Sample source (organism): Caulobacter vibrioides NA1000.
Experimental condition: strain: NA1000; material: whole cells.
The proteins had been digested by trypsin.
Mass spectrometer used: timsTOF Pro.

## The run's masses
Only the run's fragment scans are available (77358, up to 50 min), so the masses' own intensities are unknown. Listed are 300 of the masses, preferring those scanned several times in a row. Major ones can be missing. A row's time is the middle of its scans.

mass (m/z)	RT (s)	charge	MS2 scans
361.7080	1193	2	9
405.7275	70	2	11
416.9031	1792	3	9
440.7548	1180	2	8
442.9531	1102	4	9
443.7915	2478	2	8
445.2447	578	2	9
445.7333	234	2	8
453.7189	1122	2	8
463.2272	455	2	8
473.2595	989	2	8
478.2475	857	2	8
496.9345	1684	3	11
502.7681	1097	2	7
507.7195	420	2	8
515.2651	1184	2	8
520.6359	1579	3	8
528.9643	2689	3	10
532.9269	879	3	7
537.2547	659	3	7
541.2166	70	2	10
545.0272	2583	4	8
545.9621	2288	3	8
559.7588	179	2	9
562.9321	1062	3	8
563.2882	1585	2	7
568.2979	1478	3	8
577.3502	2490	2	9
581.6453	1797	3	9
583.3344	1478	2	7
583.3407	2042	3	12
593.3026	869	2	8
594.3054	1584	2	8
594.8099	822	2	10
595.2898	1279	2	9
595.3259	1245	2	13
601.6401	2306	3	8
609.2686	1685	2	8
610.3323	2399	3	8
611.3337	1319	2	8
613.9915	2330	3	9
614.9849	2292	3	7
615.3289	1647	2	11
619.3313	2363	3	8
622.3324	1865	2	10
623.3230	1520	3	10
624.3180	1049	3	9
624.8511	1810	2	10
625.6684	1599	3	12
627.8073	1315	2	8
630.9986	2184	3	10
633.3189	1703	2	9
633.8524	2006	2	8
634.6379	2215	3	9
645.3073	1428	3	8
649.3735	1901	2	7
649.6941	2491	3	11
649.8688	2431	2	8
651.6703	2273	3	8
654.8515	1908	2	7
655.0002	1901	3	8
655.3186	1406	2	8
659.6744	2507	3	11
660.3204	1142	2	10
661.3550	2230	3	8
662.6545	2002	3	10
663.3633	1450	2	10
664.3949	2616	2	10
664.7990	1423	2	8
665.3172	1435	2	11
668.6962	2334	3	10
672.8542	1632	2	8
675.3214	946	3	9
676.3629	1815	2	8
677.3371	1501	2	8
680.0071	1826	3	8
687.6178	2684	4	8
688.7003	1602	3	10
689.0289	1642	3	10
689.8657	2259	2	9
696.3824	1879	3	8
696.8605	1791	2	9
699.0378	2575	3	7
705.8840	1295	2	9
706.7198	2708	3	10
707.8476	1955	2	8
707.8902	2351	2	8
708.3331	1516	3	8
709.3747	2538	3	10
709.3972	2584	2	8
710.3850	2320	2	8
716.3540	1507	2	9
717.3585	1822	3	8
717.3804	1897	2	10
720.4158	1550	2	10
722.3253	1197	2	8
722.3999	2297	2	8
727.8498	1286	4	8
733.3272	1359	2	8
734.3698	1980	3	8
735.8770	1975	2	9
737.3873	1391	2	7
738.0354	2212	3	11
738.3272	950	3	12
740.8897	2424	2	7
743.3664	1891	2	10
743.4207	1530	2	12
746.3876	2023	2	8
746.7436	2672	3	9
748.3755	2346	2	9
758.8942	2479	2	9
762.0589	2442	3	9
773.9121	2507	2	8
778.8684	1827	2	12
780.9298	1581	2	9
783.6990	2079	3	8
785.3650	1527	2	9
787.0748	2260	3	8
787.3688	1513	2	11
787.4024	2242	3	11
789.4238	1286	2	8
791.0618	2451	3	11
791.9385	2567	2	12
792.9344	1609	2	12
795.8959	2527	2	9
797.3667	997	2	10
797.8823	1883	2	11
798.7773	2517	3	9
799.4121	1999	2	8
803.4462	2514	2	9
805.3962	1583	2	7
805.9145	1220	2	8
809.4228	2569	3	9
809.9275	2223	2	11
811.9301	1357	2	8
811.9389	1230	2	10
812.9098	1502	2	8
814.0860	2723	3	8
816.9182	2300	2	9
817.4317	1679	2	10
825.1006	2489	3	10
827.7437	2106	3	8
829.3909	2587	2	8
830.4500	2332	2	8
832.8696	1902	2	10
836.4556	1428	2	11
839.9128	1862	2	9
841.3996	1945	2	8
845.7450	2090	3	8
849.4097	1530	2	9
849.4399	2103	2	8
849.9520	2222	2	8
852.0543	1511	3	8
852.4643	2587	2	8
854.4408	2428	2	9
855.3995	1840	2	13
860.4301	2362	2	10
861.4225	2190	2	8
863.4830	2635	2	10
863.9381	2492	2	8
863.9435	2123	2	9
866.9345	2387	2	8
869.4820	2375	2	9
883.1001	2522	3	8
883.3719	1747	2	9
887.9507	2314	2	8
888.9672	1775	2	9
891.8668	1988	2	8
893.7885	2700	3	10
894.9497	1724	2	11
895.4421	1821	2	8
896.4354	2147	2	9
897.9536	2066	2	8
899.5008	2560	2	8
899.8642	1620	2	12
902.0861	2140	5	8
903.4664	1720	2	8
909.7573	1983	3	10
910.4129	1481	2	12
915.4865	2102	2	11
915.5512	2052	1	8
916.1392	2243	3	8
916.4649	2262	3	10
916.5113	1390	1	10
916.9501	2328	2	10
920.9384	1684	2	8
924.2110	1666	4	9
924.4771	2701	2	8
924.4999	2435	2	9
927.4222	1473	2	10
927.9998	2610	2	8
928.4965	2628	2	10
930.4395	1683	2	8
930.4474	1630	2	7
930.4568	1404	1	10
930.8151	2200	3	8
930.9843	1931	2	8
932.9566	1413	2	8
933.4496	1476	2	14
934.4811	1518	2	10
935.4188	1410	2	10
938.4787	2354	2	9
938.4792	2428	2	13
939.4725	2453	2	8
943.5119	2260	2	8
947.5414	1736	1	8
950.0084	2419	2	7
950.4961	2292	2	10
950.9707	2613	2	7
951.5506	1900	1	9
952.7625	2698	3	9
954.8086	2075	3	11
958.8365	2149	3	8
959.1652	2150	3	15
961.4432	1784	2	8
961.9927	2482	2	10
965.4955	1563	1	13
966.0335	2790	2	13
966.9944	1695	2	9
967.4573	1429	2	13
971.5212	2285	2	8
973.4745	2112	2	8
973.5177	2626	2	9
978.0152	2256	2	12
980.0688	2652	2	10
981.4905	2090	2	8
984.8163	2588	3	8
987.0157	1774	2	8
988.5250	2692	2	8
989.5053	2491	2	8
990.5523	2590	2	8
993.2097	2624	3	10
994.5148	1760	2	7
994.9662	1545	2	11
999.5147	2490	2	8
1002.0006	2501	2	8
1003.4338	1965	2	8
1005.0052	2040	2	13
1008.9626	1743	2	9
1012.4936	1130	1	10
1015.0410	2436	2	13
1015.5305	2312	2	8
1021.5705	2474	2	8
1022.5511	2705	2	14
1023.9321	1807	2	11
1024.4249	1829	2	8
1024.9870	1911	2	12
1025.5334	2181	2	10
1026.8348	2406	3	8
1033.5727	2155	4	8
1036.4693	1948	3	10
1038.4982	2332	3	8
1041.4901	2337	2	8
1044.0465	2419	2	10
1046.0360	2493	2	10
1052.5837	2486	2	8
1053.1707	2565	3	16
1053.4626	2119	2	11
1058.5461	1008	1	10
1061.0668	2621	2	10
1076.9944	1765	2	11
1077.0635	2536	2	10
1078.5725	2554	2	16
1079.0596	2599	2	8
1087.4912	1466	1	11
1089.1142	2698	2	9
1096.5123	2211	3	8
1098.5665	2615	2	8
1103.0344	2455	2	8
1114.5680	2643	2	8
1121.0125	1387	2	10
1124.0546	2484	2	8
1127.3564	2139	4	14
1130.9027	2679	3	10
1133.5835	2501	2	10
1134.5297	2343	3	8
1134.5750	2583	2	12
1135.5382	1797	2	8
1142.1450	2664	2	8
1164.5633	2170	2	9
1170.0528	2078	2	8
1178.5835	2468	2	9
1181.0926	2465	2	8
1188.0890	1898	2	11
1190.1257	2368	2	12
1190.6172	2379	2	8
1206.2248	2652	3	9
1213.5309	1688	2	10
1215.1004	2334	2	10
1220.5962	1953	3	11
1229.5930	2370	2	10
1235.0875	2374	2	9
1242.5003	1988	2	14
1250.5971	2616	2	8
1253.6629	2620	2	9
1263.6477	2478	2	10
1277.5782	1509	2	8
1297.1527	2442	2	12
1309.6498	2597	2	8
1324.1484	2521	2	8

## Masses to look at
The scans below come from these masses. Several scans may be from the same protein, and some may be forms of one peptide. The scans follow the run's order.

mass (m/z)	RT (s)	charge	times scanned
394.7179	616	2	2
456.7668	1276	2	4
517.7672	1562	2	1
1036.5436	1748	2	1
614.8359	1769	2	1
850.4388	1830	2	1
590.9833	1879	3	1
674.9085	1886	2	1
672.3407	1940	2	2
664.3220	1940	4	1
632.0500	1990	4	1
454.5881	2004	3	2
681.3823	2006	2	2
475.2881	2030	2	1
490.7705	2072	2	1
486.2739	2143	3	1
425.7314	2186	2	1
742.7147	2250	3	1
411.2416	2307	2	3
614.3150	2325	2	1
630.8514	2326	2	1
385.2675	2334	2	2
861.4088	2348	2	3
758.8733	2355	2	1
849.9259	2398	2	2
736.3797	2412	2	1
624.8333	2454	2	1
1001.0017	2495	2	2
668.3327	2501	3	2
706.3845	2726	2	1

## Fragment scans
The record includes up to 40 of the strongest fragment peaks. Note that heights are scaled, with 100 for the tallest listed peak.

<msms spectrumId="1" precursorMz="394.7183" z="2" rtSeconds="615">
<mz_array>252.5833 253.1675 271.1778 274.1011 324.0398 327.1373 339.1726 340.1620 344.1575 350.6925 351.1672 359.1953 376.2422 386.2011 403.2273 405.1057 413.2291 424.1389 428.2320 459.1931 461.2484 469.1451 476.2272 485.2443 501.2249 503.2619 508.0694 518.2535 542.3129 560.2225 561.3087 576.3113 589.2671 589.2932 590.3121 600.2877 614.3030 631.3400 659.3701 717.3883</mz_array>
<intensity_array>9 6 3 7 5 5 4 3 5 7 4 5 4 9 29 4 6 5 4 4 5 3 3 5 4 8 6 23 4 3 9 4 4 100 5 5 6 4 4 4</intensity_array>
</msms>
Top hit: AKADLDR
Confidence: secure
Not ruled out: nothing close
From: Multidrug resistance protein A, efflux pump (CCNA_03830, A0A0H3CCL9)
Annotated peaks: b3-H2O+ at 253.1675, b3+ at 271.1778, y6++ at 359.1953, b4+ at 386.2011, y3+ at 403.2273, y4-NH3+ at 501.2249, y4+ at 518.2535, y5+ at 589.2932, b6+ at 614.3030, y6+ at 717.3883

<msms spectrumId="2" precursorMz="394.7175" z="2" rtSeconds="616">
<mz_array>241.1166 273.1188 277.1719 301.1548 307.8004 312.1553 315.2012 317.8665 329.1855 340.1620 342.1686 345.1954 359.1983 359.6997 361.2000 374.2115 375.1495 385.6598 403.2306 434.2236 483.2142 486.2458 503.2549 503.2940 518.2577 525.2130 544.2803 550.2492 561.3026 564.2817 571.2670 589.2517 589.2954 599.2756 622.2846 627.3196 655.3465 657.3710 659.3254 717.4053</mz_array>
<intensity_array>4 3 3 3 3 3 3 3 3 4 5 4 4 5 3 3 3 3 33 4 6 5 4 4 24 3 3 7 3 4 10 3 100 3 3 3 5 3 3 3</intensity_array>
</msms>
Same precursor as scan 1 and at about the same time. The peaks in common include scan 1's y3+, y4+, y5+ and y6++.
Top hit: AKADLDR
Confidence: probable
Not ruled out: nothing close
From: Multidrug resistance protein A, efflux pump (CCNA_03830, A0A0H3CCL9)
Annotated peaks: y2-NH3+ at 273.1188, y6++ at 359.1983, y3+ at 403.2306, y4+ at 518.2577, y5+ at 589.2954

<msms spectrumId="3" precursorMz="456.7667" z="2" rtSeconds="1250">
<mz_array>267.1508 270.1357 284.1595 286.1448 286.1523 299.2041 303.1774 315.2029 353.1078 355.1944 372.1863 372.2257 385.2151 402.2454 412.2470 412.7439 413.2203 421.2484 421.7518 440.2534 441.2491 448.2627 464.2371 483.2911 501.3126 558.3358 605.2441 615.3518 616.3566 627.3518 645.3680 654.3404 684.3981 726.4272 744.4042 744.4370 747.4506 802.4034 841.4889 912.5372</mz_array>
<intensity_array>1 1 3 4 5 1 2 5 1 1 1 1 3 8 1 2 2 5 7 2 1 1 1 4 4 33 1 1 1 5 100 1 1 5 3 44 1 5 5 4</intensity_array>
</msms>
Top hit: APVSGVVGAR
Confidence: secure
Not ruled out: nothing close
From: Multidrug resistance protein A, efflux pump (CCNA_03830, A0A0H3CCL9)
Annotated peaks: int. PVS at 284.1595, y3-NH3+ at 286.1523, y3+ at 303.1774, b4+ at 355.1944, y4-NH3+ at 385.2151, y4+ at 402.2454, y9-H2O++ at 412.2470, y9++ at 421.2484, int. PVSGV at 440.2534, y5+ at 501.3126, y6+ at 558.3358, y7-H2O+ at 627.3518, y7+ at 645.3680, y8-H2O+ at 726.4272, y8+ at 744.4370, y9+ at 841.4889

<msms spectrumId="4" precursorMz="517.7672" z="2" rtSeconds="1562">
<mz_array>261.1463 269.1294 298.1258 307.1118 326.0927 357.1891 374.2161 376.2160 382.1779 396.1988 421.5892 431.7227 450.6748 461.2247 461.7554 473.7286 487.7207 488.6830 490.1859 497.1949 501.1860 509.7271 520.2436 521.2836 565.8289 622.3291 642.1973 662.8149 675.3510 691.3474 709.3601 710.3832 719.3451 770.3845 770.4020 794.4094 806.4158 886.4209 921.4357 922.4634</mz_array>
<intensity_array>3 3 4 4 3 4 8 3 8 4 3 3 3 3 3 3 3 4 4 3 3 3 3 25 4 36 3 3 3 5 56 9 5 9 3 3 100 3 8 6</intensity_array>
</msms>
Top hit: IDPSTFQAR
Confidence: secure
Not ruled out: nothing close
From: Multidrug resistance protein A, efflux pump (CCNA_03830, A0A0H3CCL9)
Annotated peaks: y4++ at 261.1463, y3-NH3+ at 357.1891, y3+ at 374.2161, y8++ at 461.2247, y4+ at 521.2836, y5+ at 622.3291, y6-H2O+ at 691.3474, y6+ at 709.3601, y7+ at 806.4158, y8+ at 921.4357

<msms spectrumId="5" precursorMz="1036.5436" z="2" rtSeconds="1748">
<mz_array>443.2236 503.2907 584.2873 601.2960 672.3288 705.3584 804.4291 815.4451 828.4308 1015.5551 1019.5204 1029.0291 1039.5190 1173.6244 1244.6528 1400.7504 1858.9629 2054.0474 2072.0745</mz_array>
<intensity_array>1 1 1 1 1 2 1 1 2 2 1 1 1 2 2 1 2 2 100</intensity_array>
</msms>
Top hit: AAATQSAAGVASAQAALEAEKR
Confidence: probable
Not ruled out: nothing close
From: Multidrug resistance protein A, efflux pump (CCNA_03830, A0A0H3CCL9)
Annotated peaks: b5+ at 443.2236, y4+ at 503.2907, b7+ at 601.2960, b8+ at 672.3288, y17++ at 815.4451, b10+ at 828.4308, y9+ at 1015.5551, b13-H2O+ at 1039.5190, y11+ at 1173.6244, y12+ at 1244.6528, y14+ at 1400.7504, y19+ at 1858.9629, precursor+ at 2072.0745

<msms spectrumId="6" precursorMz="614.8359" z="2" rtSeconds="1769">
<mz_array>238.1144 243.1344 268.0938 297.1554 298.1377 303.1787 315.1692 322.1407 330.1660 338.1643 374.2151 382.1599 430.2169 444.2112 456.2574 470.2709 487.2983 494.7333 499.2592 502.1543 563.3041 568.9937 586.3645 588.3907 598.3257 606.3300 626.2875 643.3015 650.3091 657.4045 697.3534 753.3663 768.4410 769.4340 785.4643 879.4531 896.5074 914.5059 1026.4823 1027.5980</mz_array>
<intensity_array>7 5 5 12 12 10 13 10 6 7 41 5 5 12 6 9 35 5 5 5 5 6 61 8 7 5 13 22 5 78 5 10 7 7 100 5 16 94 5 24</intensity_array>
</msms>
Top hit: NSLEQAVIAQR
Confidence: secure
Not ruled out: nothing close
From: Multidrug resistance protein A, efflux pump (CCNA_03830, A0A0H3CCL9)
Annotated peaks: int. LE at 243.1344, b3-H2O+ at 297.1554, b3-NH3+ at 298.1377, y2+ at 303.1787, b3+ at 315.1692, int. SLE at 330.1660, y3+ at 374.2151, b4+ at 444.2112, y4-NH3+ at 470.2709, y4+ at 487.2983, y5+ at 586.3645, precursor-NH3++ at 606.3300, b6-NH3+ at 626.2875, b6+ at 643.3015, y6+ at 657.4045, y7-NH3+ at 768.4410, y7+ at 785.4643, y8-H2O+ at 896.5074, y8+ at 914.5059, y9+ at 1027.5980

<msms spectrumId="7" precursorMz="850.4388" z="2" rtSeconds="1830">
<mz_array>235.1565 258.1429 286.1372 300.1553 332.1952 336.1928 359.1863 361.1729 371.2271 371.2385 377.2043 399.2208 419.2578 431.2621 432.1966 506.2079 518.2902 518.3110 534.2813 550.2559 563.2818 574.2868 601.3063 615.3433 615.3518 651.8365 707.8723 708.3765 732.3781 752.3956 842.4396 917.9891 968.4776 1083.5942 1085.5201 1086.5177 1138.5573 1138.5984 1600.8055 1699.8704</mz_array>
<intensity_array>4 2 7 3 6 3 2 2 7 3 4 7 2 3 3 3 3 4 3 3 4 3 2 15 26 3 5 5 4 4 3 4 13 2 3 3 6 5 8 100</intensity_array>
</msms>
Top hit: VGELYGLSEHPSVAGGK
Confidence: secure
Not ruled out: nothing close
From: ATP-dependent helicase hrpB (CCNA_01243, A0A0H3C8Z1)
Annotated peaks: a3+ at 258.1429, b3+ at 286.1372, int. GEL at 300.1553, y4+ at 332.1952, a4+ at 371.2271, b4+ at 399.2208, y5+ at 431.2621, y6+ at 518.2902, b6-H2O+ at 601.3063, y7+ at 615.3433, y14++ at 707.8723, y14++ iso1 at 708.3765, b7+ at 732.3781, y8+ at 752.3956, y10+ at 968.4776, b10+ at 1085.5201, b10+ iso1 at 1086.5177, y12+ at 1138.5984, y16+ at 1600.8055

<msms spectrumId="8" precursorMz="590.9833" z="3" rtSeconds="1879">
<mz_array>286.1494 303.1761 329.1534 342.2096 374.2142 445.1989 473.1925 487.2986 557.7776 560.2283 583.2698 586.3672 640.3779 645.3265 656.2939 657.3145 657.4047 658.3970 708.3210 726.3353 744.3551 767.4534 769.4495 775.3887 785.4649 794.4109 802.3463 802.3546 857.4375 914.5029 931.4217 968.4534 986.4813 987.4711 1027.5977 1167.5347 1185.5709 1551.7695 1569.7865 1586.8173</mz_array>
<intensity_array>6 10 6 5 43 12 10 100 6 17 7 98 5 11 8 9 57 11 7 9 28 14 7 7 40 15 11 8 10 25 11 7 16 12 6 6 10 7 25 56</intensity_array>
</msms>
Against scan 6, this peptide measures about 542.27 Da heavier. Shared peaks include that scan's y2+, y3+, y4+, y5+, y6+, y7+, y8+ and y9+. Shifted by that mass: that scan's b3+ to 857.4375 (b8+ here), b4+ to 986.4813 (b9+ here), b6+ to 1185.5709 (b11+ here).
Top hit: AIDDKNSLEQAVIAQR
Confidence: secure
Not ruled out: nothing close
From: Multidrug resistance protein A, efflux pump (CCNA_03830, A0A0H3CCL9)
Annotated peaks: y2-NH3+ at 286.1494, y2+ at 303.1761, y3+ at 374.2142, y4+ at 487.2986, b10++ at 557.7776, y5+ at 586.3672, y6-NH3+ at 640.3779, b6+ at 657.3145, y6+ at 657.4047, b7-H2O+ at 726.3353, b7+ at 744.3551, y7+ at 785.4649, b8+ at 857.4375, y8+ at 914.5029, b9+ at 986.4813, y9+ at 1027.5977, b11+ at 1185.5709, y14-NH3+ at 1569.7865, y14+ at 1586.8173

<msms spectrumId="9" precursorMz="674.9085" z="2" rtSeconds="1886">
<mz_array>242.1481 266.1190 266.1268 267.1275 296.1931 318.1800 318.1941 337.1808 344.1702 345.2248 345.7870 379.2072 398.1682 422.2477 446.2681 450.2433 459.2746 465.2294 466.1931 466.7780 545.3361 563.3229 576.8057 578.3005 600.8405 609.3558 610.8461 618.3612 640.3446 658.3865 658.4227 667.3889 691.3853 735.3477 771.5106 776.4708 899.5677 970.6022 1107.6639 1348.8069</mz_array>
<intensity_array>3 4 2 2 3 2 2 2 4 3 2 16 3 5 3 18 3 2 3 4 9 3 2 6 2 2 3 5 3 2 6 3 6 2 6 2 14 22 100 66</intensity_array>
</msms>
Top hit: IQHAGALLVTAVR
Confidence: secure
Not ruled out: nothing close
From: histidine kinase (phoR, A0A0H3C6G0)
Annotated peaks: b2+ at 242.1481, y3+ at 345.2248, b3+ at 379.2072, a4+ at 422.2477, y4+ at 446.2681, b4+ at 450.2433, y5+ at 545.3361, b6+ at 578.3005, y12-H2O++ at 609.3558, y12++ at 618.3612, y6+ at 658.4227, b7+ at 691.3853, y7+ at 771.5106, y9+ at 899.5677, y10+ at 970.6022, y11+ at 1107.6639, precursor+ at 1348.8069

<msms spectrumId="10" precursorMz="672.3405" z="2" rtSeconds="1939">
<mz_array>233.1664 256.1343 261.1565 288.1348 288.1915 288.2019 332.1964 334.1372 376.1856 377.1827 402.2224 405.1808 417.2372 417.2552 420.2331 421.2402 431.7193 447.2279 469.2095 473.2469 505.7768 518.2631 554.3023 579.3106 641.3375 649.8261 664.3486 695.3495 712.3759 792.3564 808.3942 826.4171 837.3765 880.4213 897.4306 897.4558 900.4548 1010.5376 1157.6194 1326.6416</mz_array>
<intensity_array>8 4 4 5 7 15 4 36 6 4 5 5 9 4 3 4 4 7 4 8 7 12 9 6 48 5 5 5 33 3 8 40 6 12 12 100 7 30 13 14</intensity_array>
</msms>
Top hit: ADFLANASHELR
Confidence: secure
Not ruled out: nothing close
From: histidine kinase (phoR, A0A0H3C6G0)
Annotated peaks: y2+ at 288.2019, int. FLA at 332.1964, b3+ at 334.1372, int. DFL at 376.1856, b4+ at 447.2279, y9++ at 505.7768, b5+ at 518.2631, y4+ at 554.3023, y10++ at 579.3106, y5+ at 641.3375, y6-NH3+ at 695.3495, y6+ at 712.3759, y7-H2O+ at 808.3942, y7+ at 826.4171, y8-NH3+ at 880.4213, y8+ at 897.4558, y9+ at 1010.5376, y10+ at 1157.6194

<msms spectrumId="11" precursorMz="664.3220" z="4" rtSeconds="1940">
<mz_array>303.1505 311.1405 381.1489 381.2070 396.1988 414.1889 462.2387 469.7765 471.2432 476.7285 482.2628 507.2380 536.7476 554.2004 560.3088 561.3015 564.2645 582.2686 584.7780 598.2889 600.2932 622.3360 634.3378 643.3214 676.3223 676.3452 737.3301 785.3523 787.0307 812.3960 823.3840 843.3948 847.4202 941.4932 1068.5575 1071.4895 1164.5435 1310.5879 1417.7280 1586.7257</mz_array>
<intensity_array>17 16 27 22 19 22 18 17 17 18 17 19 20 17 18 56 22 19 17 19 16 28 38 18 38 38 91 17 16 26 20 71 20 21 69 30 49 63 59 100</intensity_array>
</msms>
Top hit: KIGADHSPYVIC(+57.02)ELSGNHN(+0.98)GSLER
Confidence: probable
Not ruled out: nothing close
From: NeuB-family N-acetylneuraminate synthase (CCNA_02961, A0A0H3CBW2)
Annotated peaks: b6-NH3++ at 303.1505, b9-NH3++ at 476.7285, y5+ at 561.3015, b6+ at 622.3360, y6+ at 676.3223, y13++ at 737.3301, y14-NH3++ at 785.3523, y15++ at 843.3948, b10+ at 1068.5575, y10+ at 1071.4895, y14+ at 1586.7257

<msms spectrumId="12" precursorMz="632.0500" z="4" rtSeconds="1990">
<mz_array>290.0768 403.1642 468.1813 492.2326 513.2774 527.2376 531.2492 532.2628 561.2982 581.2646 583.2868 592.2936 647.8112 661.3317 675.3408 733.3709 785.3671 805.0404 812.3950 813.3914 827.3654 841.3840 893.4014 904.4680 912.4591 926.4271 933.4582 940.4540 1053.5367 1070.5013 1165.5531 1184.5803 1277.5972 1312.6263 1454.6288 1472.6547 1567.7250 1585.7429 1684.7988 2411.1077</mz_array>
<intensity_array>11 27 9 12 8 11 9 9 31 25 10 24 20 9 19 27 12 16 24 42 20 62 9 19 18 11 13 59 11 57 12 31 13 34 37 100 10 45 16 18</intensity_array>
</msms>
Top hit: IGADHSPYVIC(+57.02)ELSGNHNGSLER
Confidence: secure
Not ruled out: nothing close
From: NeuB-family N-acetylneuraminate synthase (CCNA_02961, A0A0H3CBW2)
Annotated peaks: int. IC(+57.02)E at 403.1642, y9++ at 492.2326, y10-NH3++ at 527.2376, y5+ at 561.2982, b6+ at 581.2646, y11-H2O++ at 583.2868, y11++ at 592.2936, y12-H2O++ at 647.8112, y6+ at 675.3408, y7+ at 812.3950, a8+ at 813.3914, b8+ at 841.3840, a9+ at 912.4591, y8+ at 926.4271, b9+ at 940.4540, b10+ at 1053.5367, y10+ at 1070.5013, y11-H2O+ at 1165.5531, y12+ at 1312.6263, y13-H2O+ at 1454.6288, y13+ at 1472.6547, y14-H2O+ at 1567.7250, y14+ at 1585.7429, y15+ at 1684.7988

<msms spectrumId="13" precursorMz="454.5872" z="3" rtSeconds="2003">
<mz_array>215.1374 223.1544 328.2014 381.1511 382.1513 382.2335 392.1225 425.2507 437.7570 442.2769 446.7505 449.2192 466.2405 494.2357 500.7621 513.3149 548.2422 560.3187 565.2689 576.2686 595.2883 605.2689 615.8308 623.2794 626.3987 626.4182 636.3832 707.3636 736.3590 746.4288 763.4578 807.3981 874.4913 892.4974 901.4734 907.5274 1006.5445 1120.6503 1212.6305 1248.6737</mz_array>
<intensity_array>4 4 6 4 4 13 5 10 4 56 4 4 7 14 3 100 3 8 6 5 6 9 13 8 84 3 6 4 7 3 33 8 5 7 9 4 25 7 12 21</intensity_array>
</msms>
Top hit: IELNEHIAPLGR
Confidence: secure
Not ruled out: nothing close
From: histidine kinase (phoR, A0A0H3C6G0)
Annotated peaks: a2+ at 215.1374, y3-NH3+ at 328.2014, int. NEH at 381.1511, y7++ at 382.2335, y4-NH3+ at 425.2507, y4+ at 442.2769, y8++ at 446.7505, int. LNEH at 494.2357, b9-NH3++ at 500.7621, y5+ at 513.3149, y10++ at 560.3187, y11-H2O++ at 615.8308, y6+ at 626.3987, b6+ at 736.3590, y7-NH3+ at 746.4288, y7+ at 763.4578, y8-H2O+ at 874.4913, y8+ at 892.4974, y9+ at 1006.5445, y11+ at 1248.6737

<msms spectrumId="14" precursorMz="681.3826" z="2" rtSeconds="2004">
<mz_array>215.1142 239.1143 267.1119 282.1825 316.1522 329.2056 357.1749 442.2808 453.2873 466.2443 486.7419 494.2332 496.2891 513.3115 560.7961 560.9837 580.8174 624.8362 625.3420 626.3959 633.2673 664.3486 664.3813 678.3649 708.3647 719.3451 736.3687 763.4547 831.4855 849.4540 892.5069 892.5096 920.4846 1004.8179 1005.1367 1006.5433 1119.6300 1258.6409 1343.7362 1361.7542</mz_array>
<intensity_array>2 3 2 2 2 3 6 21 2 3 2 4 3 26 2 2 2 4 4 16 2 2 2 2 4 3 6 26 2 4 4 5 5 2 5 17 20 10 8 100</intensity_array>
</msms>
The same neutral mass as scan 13, in a different charge state and at about the same time. The peaks in common include that scan's b6+, y4+, y5+, y6+, y7+, y8+ and y9+.
Top hit: IELNEHIAPLGR
Confidence: secure
Not ruled out: nothing close
From: histidine kinase (phoR, A0A0H3C6G0)
Annotated peaks: y2-NH3+ at 215.1142, int. IAP at 282.1825, int. ELN at 357.1749, y4+ at 442.2808, int. LNEH at 494.2332, y5-NH3+ at 496.2891, y5+ at 513.3115, y11++ at 624.8362, y11++ iso1 at 625.3420, y6+ at 626.3959, a6+ at 708.3647, b6-NH3+ at 719.3451, b6+ at 736.3687, y7+ at 763.4547, b7+ at 849.4540, y8+ at 892.5069, b8+ at 920.4846, y9+ at 1006.5433, y10+ at 1119.6300, precursor+ at 1361.7542

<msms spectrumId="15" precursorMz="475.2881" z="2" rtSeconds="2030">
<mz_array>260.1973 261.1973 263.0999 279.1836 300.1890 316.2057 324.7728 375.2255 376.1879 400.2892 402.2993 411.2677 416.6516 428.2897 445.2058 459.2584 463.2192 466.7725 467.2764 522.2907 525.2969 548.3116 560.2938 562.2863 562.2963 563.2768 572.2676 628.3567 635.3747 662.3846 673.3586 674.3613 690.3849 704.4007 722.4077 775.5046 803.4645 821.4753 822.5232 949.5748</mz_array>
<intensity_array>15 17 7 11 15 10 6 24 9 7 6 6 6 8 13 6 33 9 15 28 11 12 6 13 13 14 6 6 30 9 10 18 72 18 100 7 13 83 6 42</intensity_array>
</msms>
Top hit: KVSIFDLK
Confidence: secure
Not ruled out: nothing close
From: tRNA pseudouridine synthase B (truB, P58063)
Annotated peaks: y2+ at 260.1973, int. FD at 263.0999, int. VSI at 300.1890, y3+ at 375.2255, int. IFD at 376.1879, a4+ at 400.2892, b4+ at 428.2897, int. SIFD at 463.2192, precursor-NH3++ at 466.7725, y4+ at 522.2907, y5+ at 635.3747, a6+ at 662.3846, b6-NH3+ at 673.3586, b6+ at 690.3849, y6-H2O+ at 704.4007, y6+ at 722.4077, b7+ at 803.4645, y7+ at 821.4753, precursor+ at 949.5748

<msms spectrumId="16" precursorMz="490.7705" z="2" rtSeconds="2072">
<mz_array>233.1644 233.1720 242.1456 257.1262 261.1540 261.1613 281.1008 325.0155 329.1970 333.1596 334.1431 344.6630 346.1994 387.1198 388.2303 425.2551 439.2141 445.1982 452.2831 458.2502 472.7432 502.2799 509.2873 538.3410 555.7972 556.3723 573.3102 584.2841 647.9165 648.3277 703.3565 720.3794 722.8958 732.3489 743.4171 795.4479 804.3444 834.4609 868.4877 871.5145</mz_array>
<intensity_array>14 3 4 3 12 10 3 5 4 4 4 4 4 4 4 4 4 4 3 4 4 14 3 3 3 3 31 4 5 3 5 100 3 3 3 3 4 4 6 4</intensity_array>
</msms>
Top hit: FLFANAAAR
Confidence: probable
Not ruled out: nothing close
From: histidine kinase (phoR, A0A0H3C6G0)
Annotated peaks: a2+ at 233.1644, int. ANA at 257.1262, b2+ at 261.1613, y4+ at 388.2303, y6+ at 573.3102, y7-NH3+ at 703.3565, y7+ at 720.3794

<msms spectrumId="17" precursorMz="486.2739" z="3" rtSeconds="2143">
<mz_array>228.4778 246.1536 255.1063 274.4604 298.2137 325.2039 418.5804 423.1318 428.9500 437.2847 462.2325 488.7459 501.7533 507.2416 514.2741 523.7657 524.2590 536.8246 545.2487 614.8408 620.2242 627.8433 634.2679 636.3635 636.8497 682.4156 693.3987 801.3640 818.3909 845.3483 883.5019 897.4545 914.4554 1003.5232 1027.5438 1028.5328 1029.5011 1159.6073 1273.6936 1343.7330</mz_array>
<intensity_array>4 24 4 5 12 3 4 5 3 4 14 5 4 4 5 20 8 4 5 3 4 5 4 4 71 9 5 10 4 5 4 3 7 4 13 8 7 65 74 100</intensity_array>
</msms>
Top hit: LALLALRDETDAR
Confidence: secure
Not ruled out: nothing close
From: histidine kinase (phoR, A0A0H3C6G0)
Annotated peaks: y2+ at 246.1536, b3+ at 298.2137, y4+ at 462.2325, y9++ at 523.7657, y11-H2O++ at 627.8433, y11++ at 636.8497, y9-NH3+ at 1029.5011, y10+ at 1159.6073, y12+ at 1343.7330

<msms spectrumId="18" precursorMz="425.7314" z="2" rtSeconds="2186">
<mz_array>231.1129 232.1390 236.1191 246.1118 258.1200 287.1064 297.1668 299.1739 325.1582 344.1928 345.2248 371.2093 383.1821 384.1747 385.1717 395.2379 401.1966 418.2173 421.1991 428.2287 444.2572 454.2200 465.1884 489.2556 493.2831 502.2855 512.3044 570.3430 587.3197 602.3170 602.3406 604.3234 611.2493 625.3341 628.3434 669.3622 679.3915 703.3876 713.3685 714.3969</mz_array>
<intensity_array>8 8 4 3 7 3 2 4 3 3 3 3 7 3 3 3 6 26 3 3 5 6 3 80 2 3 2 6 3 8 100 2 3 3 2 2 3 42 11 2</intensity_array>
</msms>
Top hit: FTIAWGR
Confidence: secure
Not ruled out: nothing close
From: tRNA pseudouridine synthase B (truB, P58063)
Annotated peaks: b2-H2O+ at 231.1129, y2+ at 232.1390, b3-H2O+ at 344.1928, int. IAW at 371.2093, y3-NH3+ at 401.1966, y3+ at 418.2173, int. IAWG at 428.2287, y4+ at 489.2556, y5+ at 602.3406, y6+ at 703.3876

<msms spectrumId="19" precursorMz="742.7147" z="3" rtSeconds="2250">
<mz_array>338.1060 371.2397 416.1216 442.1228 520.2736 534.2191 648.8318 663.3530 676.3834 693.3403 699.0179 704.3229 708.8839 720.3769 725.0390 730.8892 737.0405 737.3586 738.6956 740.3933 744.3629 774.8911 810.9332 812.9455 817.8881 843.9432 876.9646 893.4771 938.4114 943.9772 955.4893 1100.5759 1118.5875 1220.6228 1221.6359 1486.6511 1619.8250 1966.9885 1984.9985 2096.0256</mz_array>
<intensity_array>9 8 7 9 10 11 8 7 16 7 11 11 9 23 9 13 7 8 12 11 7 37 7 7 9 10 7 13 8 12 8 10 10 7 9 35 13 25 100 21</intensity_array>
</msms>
Top hit: IQTYTADTITLDVDRPEFK
Confidence: probable
Not ruled out: nothing close
From: NeuB-family N-acetylneuraminate synthase (CCNA_02961, A0A0H3CBW2)
Annotated peaks: y4+ at 520.2736, y5+ at 676.3834, y12-NH3++ at 708.8839, precursor-NH3+++ at 737.0405, y13++ at 774.8911, y9-H2O+ at 1100.5759, y9+ at 1118.5875, b11+ at 1221.6359, y14+ at 1619.8250, y17-H2O+ at 1966.9885, y17+ at 1984.9985, y18-NH3+ at 2096.0256

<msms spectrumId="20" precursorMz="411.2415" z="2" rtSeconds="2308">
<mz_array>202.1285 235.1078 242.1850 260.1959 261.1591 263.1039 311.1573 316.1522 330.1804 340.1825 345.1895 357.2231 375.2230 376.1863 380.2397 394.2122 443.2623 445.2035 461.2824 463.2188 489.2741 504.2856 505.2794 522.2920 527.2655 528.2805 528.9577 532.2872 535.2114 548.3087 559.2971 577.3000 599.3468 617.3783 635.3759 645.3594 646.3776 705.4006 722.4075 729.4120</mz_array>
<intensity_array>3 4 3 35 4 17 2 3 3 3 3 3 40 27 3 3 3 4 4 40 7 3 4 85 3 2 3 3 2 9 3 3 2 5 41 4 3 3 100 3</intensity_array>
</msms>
Relative to scan 15, the neutral mass is about 128.09 Da lighter. Shared peaks include scan 15's y2+, y3+, y4+, y5+ and y6+.
Top hit: VSIFDLK
Confidence: secure
Not ruled out: nothing close
From: tRNA pseudouridine synthase B (truB, P58063)
Annotated peaks: int. FD-CO at 235.1078, y2-H2O+ at 242.1850, y2+ at 260.1959, int. IF at 261.1591, int. FD at 263.1039, y3+ at 375.2230, int. IFD at 376.1863, int. SIFD at 463.2188, int. IFDL at 489.2741, y4-H2O+ at 504.2856, y4+ at 522.2920, y5+ at 635.3759, y6+ at 722.4075

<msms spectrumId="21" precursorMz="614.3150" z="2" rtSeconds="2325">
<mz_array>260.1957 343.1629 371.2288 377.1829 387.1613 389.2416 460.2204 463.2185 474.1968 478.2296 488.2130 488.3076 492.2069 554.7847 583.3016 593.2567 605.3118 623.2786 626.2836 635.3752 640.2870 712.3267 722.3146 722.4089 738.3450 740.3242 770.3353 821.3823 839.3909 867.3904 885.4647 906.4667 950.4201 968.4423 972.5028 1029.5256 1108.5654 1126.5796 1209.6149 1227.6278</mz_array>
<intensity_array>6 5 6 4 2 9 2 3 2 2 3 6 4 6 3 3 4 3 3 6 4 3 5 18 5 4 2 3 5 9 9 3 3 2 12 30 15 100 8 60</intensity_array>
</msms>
Top hit: TPGSYSFVELK
Confidence: secure
Not ruled out: nothing close
From: Porin (CCNA_02741, A0A0H3CBE4)
Annotated peaks: y2+ at 260.1957, b4+ at 343.1629, y3-H2O+ at 371.2288, y3+ at 389.2416, int. SFVE at 463.2185, b5-H2O+ at 488.2130, y4+ at 488.3076, int. PGSYS at 492.2069, y10-H2O++ at 554.7847, b6+ at 593.2567, precursor-H2O++ at 605.3118, y5+ at 635.3752, a7+ at 712.3267, b7-H2O+ at 722.3146, y6+ at 722.4089, b7+ at 740.3242, b8-H2O+ at 821.3823, b8+ at 839.3909, y7+ at 885.4647, b9-H2O+ at 950.4201, b9+ at 968.4423, y8+ at 972.5028, y9+ at 1029.5256, y10-H2O+ at 1108.5654, y10+ at 1126.5796, precursor+ at 1227.6278

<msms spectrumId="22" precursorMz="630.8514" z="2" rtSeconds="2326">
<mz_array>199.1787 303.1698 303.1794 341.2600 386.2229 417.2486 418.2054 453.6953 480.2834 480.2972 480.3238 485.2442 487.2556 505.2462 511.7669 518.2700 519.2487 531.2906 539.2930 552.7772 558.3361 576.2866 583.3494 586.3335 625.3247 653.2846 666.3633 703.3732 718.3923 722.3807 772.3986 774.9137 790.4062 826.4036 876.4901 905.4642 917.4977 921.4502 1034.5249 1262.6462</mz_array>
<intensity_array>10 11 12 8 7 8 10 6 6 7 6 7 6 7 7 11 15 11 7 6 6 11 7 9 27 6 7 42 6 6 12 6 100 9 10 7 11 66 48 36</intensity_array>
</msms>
Top hit: LLIMSATLDGAR
Confidence: secure
Not ruled out: nothing close
From: ATP-dependent helicase hrpB (CCNA_01243, A0A0H3C8Z1)
Annotated peaks: a2+ at 199.1787, y3+ at 303.1794, y4+ at 418.2054, y5+ at 531.2906, b5+ at 558.3361, y7+ at 703.3732, y8-H2O+ at 772.3986, y8+ at 790.4062, y9+ at 921.4502, y10+ at 1034.5249

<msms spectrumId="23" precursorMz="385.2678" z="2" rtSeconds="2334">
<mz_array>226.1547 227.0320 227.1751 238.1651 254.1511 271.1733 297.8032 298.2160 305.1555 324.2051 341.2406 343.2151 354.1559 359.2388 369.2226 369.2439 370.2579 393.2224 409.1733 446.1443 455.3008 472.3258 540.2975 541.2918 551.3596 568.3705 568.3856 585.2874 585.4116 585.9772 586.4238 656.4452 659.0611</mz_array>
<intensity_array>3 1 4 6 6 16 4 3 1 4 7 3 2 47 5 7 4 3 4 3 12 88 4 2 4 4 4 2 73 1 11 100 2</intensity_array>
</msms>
Compared with scan 17, this peptide measures about 687.28 Da lighter. The peaks in common include scan 17's b3+. Shifted by that mass: that scan's y10+ to 472.3258 (y4+ here), y12+ to 656.4452 (y6+ here).
Top hit: LALLALR
Confidence: secure
Not ruled out: nothing close
From: histidine kinase (phoR, A0A0H3C6G0)
Annotated peaks: int. LL at 227.1751, y2-NH3+ at 271.1733, b3+ at 298.2160, y3+ at 359.2388, y4-NH3+ at 455.3008, y4+ at 472.3258, y5-NH3+ at 568.3856, y5+ at 585.4116, y6+ at 656.4452

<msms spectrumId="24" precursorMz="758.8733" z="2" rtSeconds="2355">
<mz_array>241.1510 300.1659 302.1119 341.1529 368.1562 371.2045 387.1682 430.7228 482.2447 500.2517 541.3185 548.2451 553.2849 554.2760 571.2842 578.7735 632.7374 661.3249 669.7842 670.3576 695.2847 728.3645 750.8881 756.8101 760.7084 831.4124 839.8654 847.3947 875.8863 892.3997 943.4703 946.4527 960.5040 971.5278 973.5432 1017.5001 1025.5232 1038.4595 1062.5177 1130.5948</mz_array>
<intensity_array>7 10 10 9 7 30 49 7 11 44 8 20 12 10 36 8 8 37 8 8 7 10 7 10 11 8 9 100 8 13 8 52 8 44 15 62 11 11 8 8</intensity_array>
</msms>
Top hit: EAWLAVGELGGGDSR
Confidence: probable
Not ruled out: nothing close
From: ATP-dependent helicase hrpB (CCNA_01243, A0A0H3C8Z1)
Annotated peaks: b3+ at 387.1682, b4-H2O+ at 482.2447, b4+ at 500.2517, y6+ at 548.2451, b5-H2O+ at 553.2849, b5+ at 571.2842, y7+ at 661.3249, b6+ at 670.3576, y9+ at 847.3947, y10+ at 946.4527, y11+ at 1017.5001, y12+ at 1130.5948

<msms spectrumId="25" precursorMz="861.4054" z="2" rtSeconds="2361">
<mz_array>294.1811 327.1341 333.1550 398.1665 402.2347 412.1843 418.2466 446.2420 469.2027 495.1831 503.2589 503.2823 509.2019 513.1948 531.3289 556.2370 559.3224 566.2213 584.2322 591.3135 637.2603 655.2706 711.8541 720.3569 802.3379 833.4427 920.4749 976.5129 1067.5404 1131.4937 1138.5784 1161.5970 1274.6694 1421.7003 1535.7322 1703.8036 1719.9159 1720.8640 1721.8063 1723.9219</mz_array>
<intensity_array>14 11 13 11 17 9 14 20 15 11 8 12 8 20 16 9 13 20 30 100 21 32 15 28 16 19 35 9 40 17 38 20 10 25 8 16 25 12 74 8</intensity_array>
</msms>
Top hit: ADGGPDAAFSLEPAEFK
Confidence: secure
Not ruled out: nothing close
From: NeuB-family N-acetylneuraminate synthase (CCNA_02961, A0A0H3CBW2)
Annotated peaks: y2+ at 294.1811, b5+ at 398.1665, b6-H2O+ at 495.1831, b6+ at 513.1948, a7+ at 556.2370, b7-H2O+ at 566.2213, b7+ at 584.2322, y5+ at 591.3135, b8-H2O+ at 637.2603, b8+ at 655.2706, y6+ at 720.3569, b9+ at 802.3379, y7+ at 833.4427, y8+ at 920.4749, y9+ at 1067.5404, b12+ at 1131.4937, y10+ at 1138.5784, y13+ at 1421.7003, y15+ at 1535.7322, precursor+ at 1721.8063

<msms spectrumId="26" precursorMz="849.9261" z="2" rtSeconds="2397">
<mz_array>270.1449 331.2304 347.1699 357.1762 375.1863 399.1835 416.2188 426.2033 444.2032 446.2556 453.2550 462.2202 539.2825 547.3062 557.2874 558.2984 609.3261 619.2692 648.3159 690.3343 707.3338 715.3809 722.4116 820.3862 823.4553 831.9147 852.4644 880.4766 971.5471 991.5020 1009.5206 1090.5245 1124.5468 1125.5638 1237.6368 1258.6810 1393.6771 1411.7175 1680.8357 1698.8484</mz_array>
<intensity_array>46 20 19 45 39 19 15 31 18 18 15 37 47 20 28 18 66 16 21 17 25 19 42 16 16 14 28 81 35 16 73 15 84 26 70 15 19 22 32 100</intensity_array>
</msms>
Top hit: SSLSSLDEGTLYDALK
Confidence: secure
Not ruled out: nothing close
From: ATP-dependent helicase hrpB (CCNA_01243, A0A0H3C8Z1)
Annotated peaks: b3-H2O+ at 270.1449, y3+ at 331.2304, b4-H2O+ at 357.1762, b4+ at 375.1863, b5-H2O+ at 444.2032, y4+ at 446.2556, b5+ at 462.2202, b6-H2O+ at 557.2874, y5+ at 609.3261, b7+ at 690.3343, y6+ at 722.4116, y7+ at 823.4553, y8+ at 880.4766, y9-H2O+ at 991.5020, y9+ at 1009.5206, b11+ at 1090.5245, y10+ at 1124.5468, y11+ at 1237.6368, y13-H2O+ at 1393.6771, y13+ at 1411.7175, precursor+ at 1698.8484

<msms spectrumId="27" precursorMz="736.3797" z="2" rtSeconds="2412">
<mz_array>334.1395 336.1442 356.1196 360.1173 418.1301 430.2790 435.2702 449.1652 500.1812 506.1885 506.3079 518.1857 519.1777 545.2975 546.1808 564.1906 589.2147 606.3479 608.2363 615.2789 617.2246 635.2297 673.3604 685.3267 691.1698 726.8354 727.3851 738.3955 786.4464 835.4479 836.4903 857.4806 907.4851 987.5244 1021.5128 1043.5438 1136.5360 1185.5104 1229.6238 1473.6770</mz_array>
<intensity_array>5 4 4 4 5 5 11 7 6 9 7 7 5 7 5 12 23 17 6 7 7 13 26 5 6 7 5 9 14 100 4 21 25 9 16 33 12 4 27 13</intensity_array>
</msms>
Top hit: LEWGEALQDAALR
Confidence: secure
Not ruled out: nothing close
From: ADP-ribose pyrophosphatase, nudix family (CCNA_03493, A0A0H3CCE5)
Annotated peaks: y4+ at 430.2790, y5+ at 545.2975, b5+ at 615.2789, y6+ at 673.3604, y7+ at 786.4464, y8+ at 857.4806, y10+ at 1043.5438, y11+ at 1229.6238
Likely interfering peptide: FGEDDAPMTAFIR, charge 2, m/z 735.34; its peaks: b3+ at 334.1395, y3+ at 435.2702, b4+ at 449.1652, y4+ at 506.3079, b5+ at 564.1906, b6+ at 635.2297, y6+ at 738.3955, y7+ at 835.4479, y9+ at 1021.5128, y10+ at 1136.5360

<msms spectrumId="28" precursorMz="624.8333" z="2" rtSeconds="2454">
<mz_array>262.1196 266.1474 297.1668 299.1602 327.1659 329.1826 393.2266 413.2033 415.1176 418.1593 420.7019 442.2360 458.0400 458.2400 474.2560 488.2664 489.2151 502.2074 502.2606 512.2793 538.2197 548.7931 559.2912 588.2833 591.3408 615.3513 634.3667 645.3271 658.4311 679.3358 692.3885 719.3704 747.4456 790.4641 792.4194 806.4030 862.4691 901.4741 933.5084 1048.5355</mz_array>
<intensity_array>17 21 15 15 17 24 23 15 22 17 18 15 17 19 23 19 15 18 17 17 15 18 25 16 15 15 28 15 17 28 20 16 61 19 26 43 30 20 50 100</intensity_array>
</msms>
Top hit: SLDADLGLAFAR
Confidence: secure
Not ruled out: nothing close
From: ATP-dependent helicase hrpB (CCNA_01243, A0A0H3C8Z1)
Annotated peaks: y3+ at 393.2266, b5+ at 502.2074, y6+ at 634.3667, y7+ at 747.4456, y8+ at 862.4691, y9+ at 933.5084, y10+ at 1048.5355

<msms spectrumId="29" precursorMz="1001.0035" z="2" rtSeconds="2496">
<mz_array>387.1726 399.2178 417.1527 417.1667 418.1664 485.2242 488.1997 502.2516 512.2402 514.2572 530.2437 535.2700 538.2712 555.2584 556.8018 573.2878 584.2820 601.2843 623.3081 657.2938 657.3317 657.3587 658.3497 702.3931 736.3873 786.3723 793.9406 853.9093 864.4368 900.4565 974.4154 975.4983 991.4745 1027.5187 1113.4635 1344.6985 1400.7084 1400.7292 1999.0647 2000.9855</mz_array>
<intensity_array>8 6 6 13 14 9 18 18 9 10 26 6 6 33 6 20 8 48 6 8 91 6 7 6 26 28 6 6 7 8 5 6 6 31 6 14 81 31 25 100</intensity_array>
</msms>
Top hit: SDVDIAPLYGALEPAAQDR
Confidence: probable
Not ruled out: nothing close
From: ATP-dependent helicase hrpB (CCNA_01243, A0A0H3C8Z1)
Annotated peaks: b4+ at 417.1667, a5+ at 502.2516, b5-H2O+ at 512.2402, y10++ at 514.2572, b5+ at 530.2437, a6+ at 573.2878, b6+ at 601.2843, y6+ at 657.3317, y14++ at 736.3873, y7+ at 786.3723, y10+ at 1027.5187, y13+ at 1400.7084, precursor+ at 2000.9855

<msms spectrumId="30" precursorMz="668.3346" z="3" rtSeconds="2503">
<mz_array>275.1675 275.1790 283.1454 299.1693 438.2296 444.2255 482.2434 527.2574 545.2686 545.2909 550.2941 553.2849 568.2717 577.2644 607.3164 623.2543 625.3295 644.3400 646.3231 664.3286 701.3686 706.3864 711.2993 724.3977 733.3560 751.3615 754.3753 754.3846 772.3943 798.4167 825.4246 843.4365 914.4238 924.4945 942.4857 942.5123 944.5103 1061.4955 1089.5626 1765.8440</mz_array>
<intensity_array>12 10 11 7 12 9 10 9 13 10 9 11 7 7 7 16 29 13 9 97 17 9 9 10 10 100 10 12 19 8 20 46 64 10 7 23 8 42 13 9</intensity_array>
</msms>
Top hit: AFGPATVGAAVFYSPEYAGK
Confidence: secure
Not ruled out: nothing close
From: Porin (CCNA_02741, A0A0H3CBE4)
Annotated peaks: y3+ at 275.1675, int. VGAA at 299.1693, y4+ at 438.2296, b5+ at 444.2255, b6-H2O+ at 527.2574, b6+ at 545.2686, b7+ at 644.3400, y6-H2O+ at 646.3231, y6+ at 664.3286, b8+ at 701.3686, y7-H2O+ at 733.3560, y7+ at 751.3615, b9-H2O+ at 754.3846, b9+ at 772.3943, b10-H2O+ at 825.4246, b10+ at 843.4365, y8+ at 914.4238, b11-H2O+ at 924.4945, b11+ at 942.5123, y9+ at 1061.4955, b12+ at 1089.5626

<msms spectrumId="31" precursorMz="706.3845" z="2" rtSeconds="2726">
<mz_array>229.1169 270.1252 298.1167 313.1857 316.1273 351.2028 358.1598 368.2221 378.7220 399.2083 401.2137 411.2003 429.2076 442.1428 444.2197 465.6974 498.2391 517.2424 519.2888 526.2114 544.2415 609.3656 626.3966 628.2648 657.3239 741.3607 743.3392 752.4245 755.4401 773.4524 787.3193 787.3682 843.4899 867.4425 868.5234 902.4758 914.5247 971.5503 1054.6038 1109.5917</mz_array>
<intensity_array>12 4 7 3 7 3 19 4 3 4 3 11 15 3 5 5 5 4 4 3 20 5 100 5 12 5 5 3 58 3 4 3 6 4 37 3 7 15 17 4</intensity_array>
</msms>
Top hit: LDEWLEPLLAGR
Confidence: secure
Not ruled out: nothing close
From: ATP-dependent helicase hrpB (CCNA_01243, A0A0H3C8Z1)
Annotated peaks: b2+ at 229.1169, int. EW-H2O at 298.1167, int. EW at 316.1273, b3+ at 358.1598, y9-NH3++ at 519.2888, b4+ at 544.2415, y6-NH3+ at 609.3656, y6+ at 626.3966, b5+ at 657.3239, y7+ at 755.4401, y8+ at 868.5234, y9+ at 1054.6038, b9+ at 1109.5917

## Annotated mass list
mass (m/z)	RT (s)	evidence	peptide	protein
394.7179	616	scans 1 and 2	AKADLDR	Multidrug resistance protein A, efflux pump (A0A0H3CCL9)
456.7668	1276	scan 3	APVSGVVGAR	Multidrug resistance protein A, efflux pump (A0A0H3CCL9)
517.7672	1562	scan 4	IDPSTFQAR	Multidrug resistance protein A, efflux pump (A0A0H3CCL9)
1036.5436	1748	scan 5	AAATQSAAGVASAQAALEAEKR	Multidrug resistance protein A, efflux pump (A0A0H3CCL9)
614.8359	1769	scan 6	NSLEQAVIAQR	Multidrug resistance protein A, efflux pump (A0A0H3CCL9)
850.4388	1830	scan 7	VGELYGLSEHPSVAGGK	ATP-dependent helicase hrpB (A0A0H3C8Z1)
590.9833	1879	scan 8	AIDDKNSLEQAVIAQR	Multidrug resistance protein A, efflux pump (A0A0H3CCL9)
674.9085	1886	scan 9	IQHAGALLVTAVR	phoR
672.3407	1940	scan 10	ADFLANASHELR	phoR
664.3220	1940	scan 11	KIGADHSPYVIC(+57.02)ELSGNHN(+0.98)GSLER	NeuB-family N-acetylneuraminate synthase (A0A0H3CBW2)
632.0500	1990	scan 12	IGADHSPYVIC(+57.02)ELSGNHNGSLER	NeuB-family N-acetylneuraminate synthase (A0A0H3CBW2)
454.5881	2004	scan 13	IELNEHIAPLGR	phoR
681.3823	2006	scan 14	IELNEHIAPLGR	phoR
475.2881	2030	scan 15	KVSIFDLK	truB
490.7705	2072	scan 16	FLFANAAAR	phoR
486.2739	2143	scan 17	LALLALRDETDAR	phoR
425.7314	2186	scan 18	FTIAWGR	truB
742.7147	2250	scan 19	IQTYTADTITLDVDRPEFK	NeuB-family N-acetylneuraminate synthase (A0A0H3CBW2)
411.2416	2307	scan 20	VSIFDLK	truB
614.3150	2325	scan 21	TPGSYSFVELK	Porin (A0A0H3CBE4)
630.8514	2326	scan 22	LLIMSATLDGAR	ATP-dependent helicase hrpB (A0A0H3C8Z1)
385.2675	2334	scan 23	LALLALR	phoR
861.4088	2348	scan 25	ADGGPDAAFSLEPAEFK	NeuB-family N-acetylneuraminate synthase (A0A0H3CBW2)
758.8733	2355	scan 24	EAWLAVGELGGGDSR	ATP-dependent helicase hrpB (A0A0H3C8Z1)
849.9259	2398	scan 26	SSLSSLDEGTLYDALK	ATP-dependent helicase hrpB (A0A0H3C8Z1)
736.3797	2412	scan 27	LEWGEALQDAALR	ADP-ribose pyrophosphatase, nudix family (A0A0H3CCE5)
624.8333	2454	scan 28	SLDADLGLAFAR	ATP-dependent helicase hrpB (A0A0H3C8Z1)
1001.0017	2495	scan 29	SDVDIAPLYGALEPAAQDR	ATP-dependent helicase hrpB (A0A0H3C8Z1)
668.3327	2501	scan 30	AFGPATVGAAVFYSPEYAGK	Porin (A0A0H3CBE4)
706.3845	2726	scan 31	LDEWLEPLLAGR	ATP-dependent helicase hrpB (A0A0H3C8Z1)

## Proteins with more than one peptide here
- Scans 1, 2, 3, 4, 5, 6 and 8: 6 peptides of Multidrug resistance protein A, efflux pump (CCNA_03830, A0A0H3CCL9). These scans cover residues 81-89, 106-121, 135-141, 161-182 and 219-228 of its 369 residues.
- Scans 7, 22, 24, 26, 28, 29 and 31: 7 peptides of ATP-dependent helicase hrpB (CCNA_01243, A0A0H3C8Z1). These scans cover residues 138-149, 161-172, 248-266, 547-561, 674-701 and 744-760 of its 823 residues.
- Scans 9, 10, 13, 14, 16, 17 and 23: 6 peptides of histidine kinase (phoR, A0A0H3C6G0). These scans cover residues 111-119, 124-136, 184-196, 203-214 and 265-276 of its 471 residues.
- Scans 11, 12, 19 and 25: 4 peptides of NeuB-family N-acetylneuraminate synthase (CCNA_02961, A0A0H3CBW2). These scans cover residues 18-41, 59-77 and 251-267 of its 356 residues.
- Scans 15, 18 and 20: 3 peptides of tRNA pseudouridine synthase B (truB, P58063). These scans cover residues 77-83 and 151-158 of its 310 residues.
- Scans 21 and 30: 2 peptides of Porin (CCNA_02741, A0A0H3CBE4). These scans cover residues 114-124 and 130-149 of its 230 residues.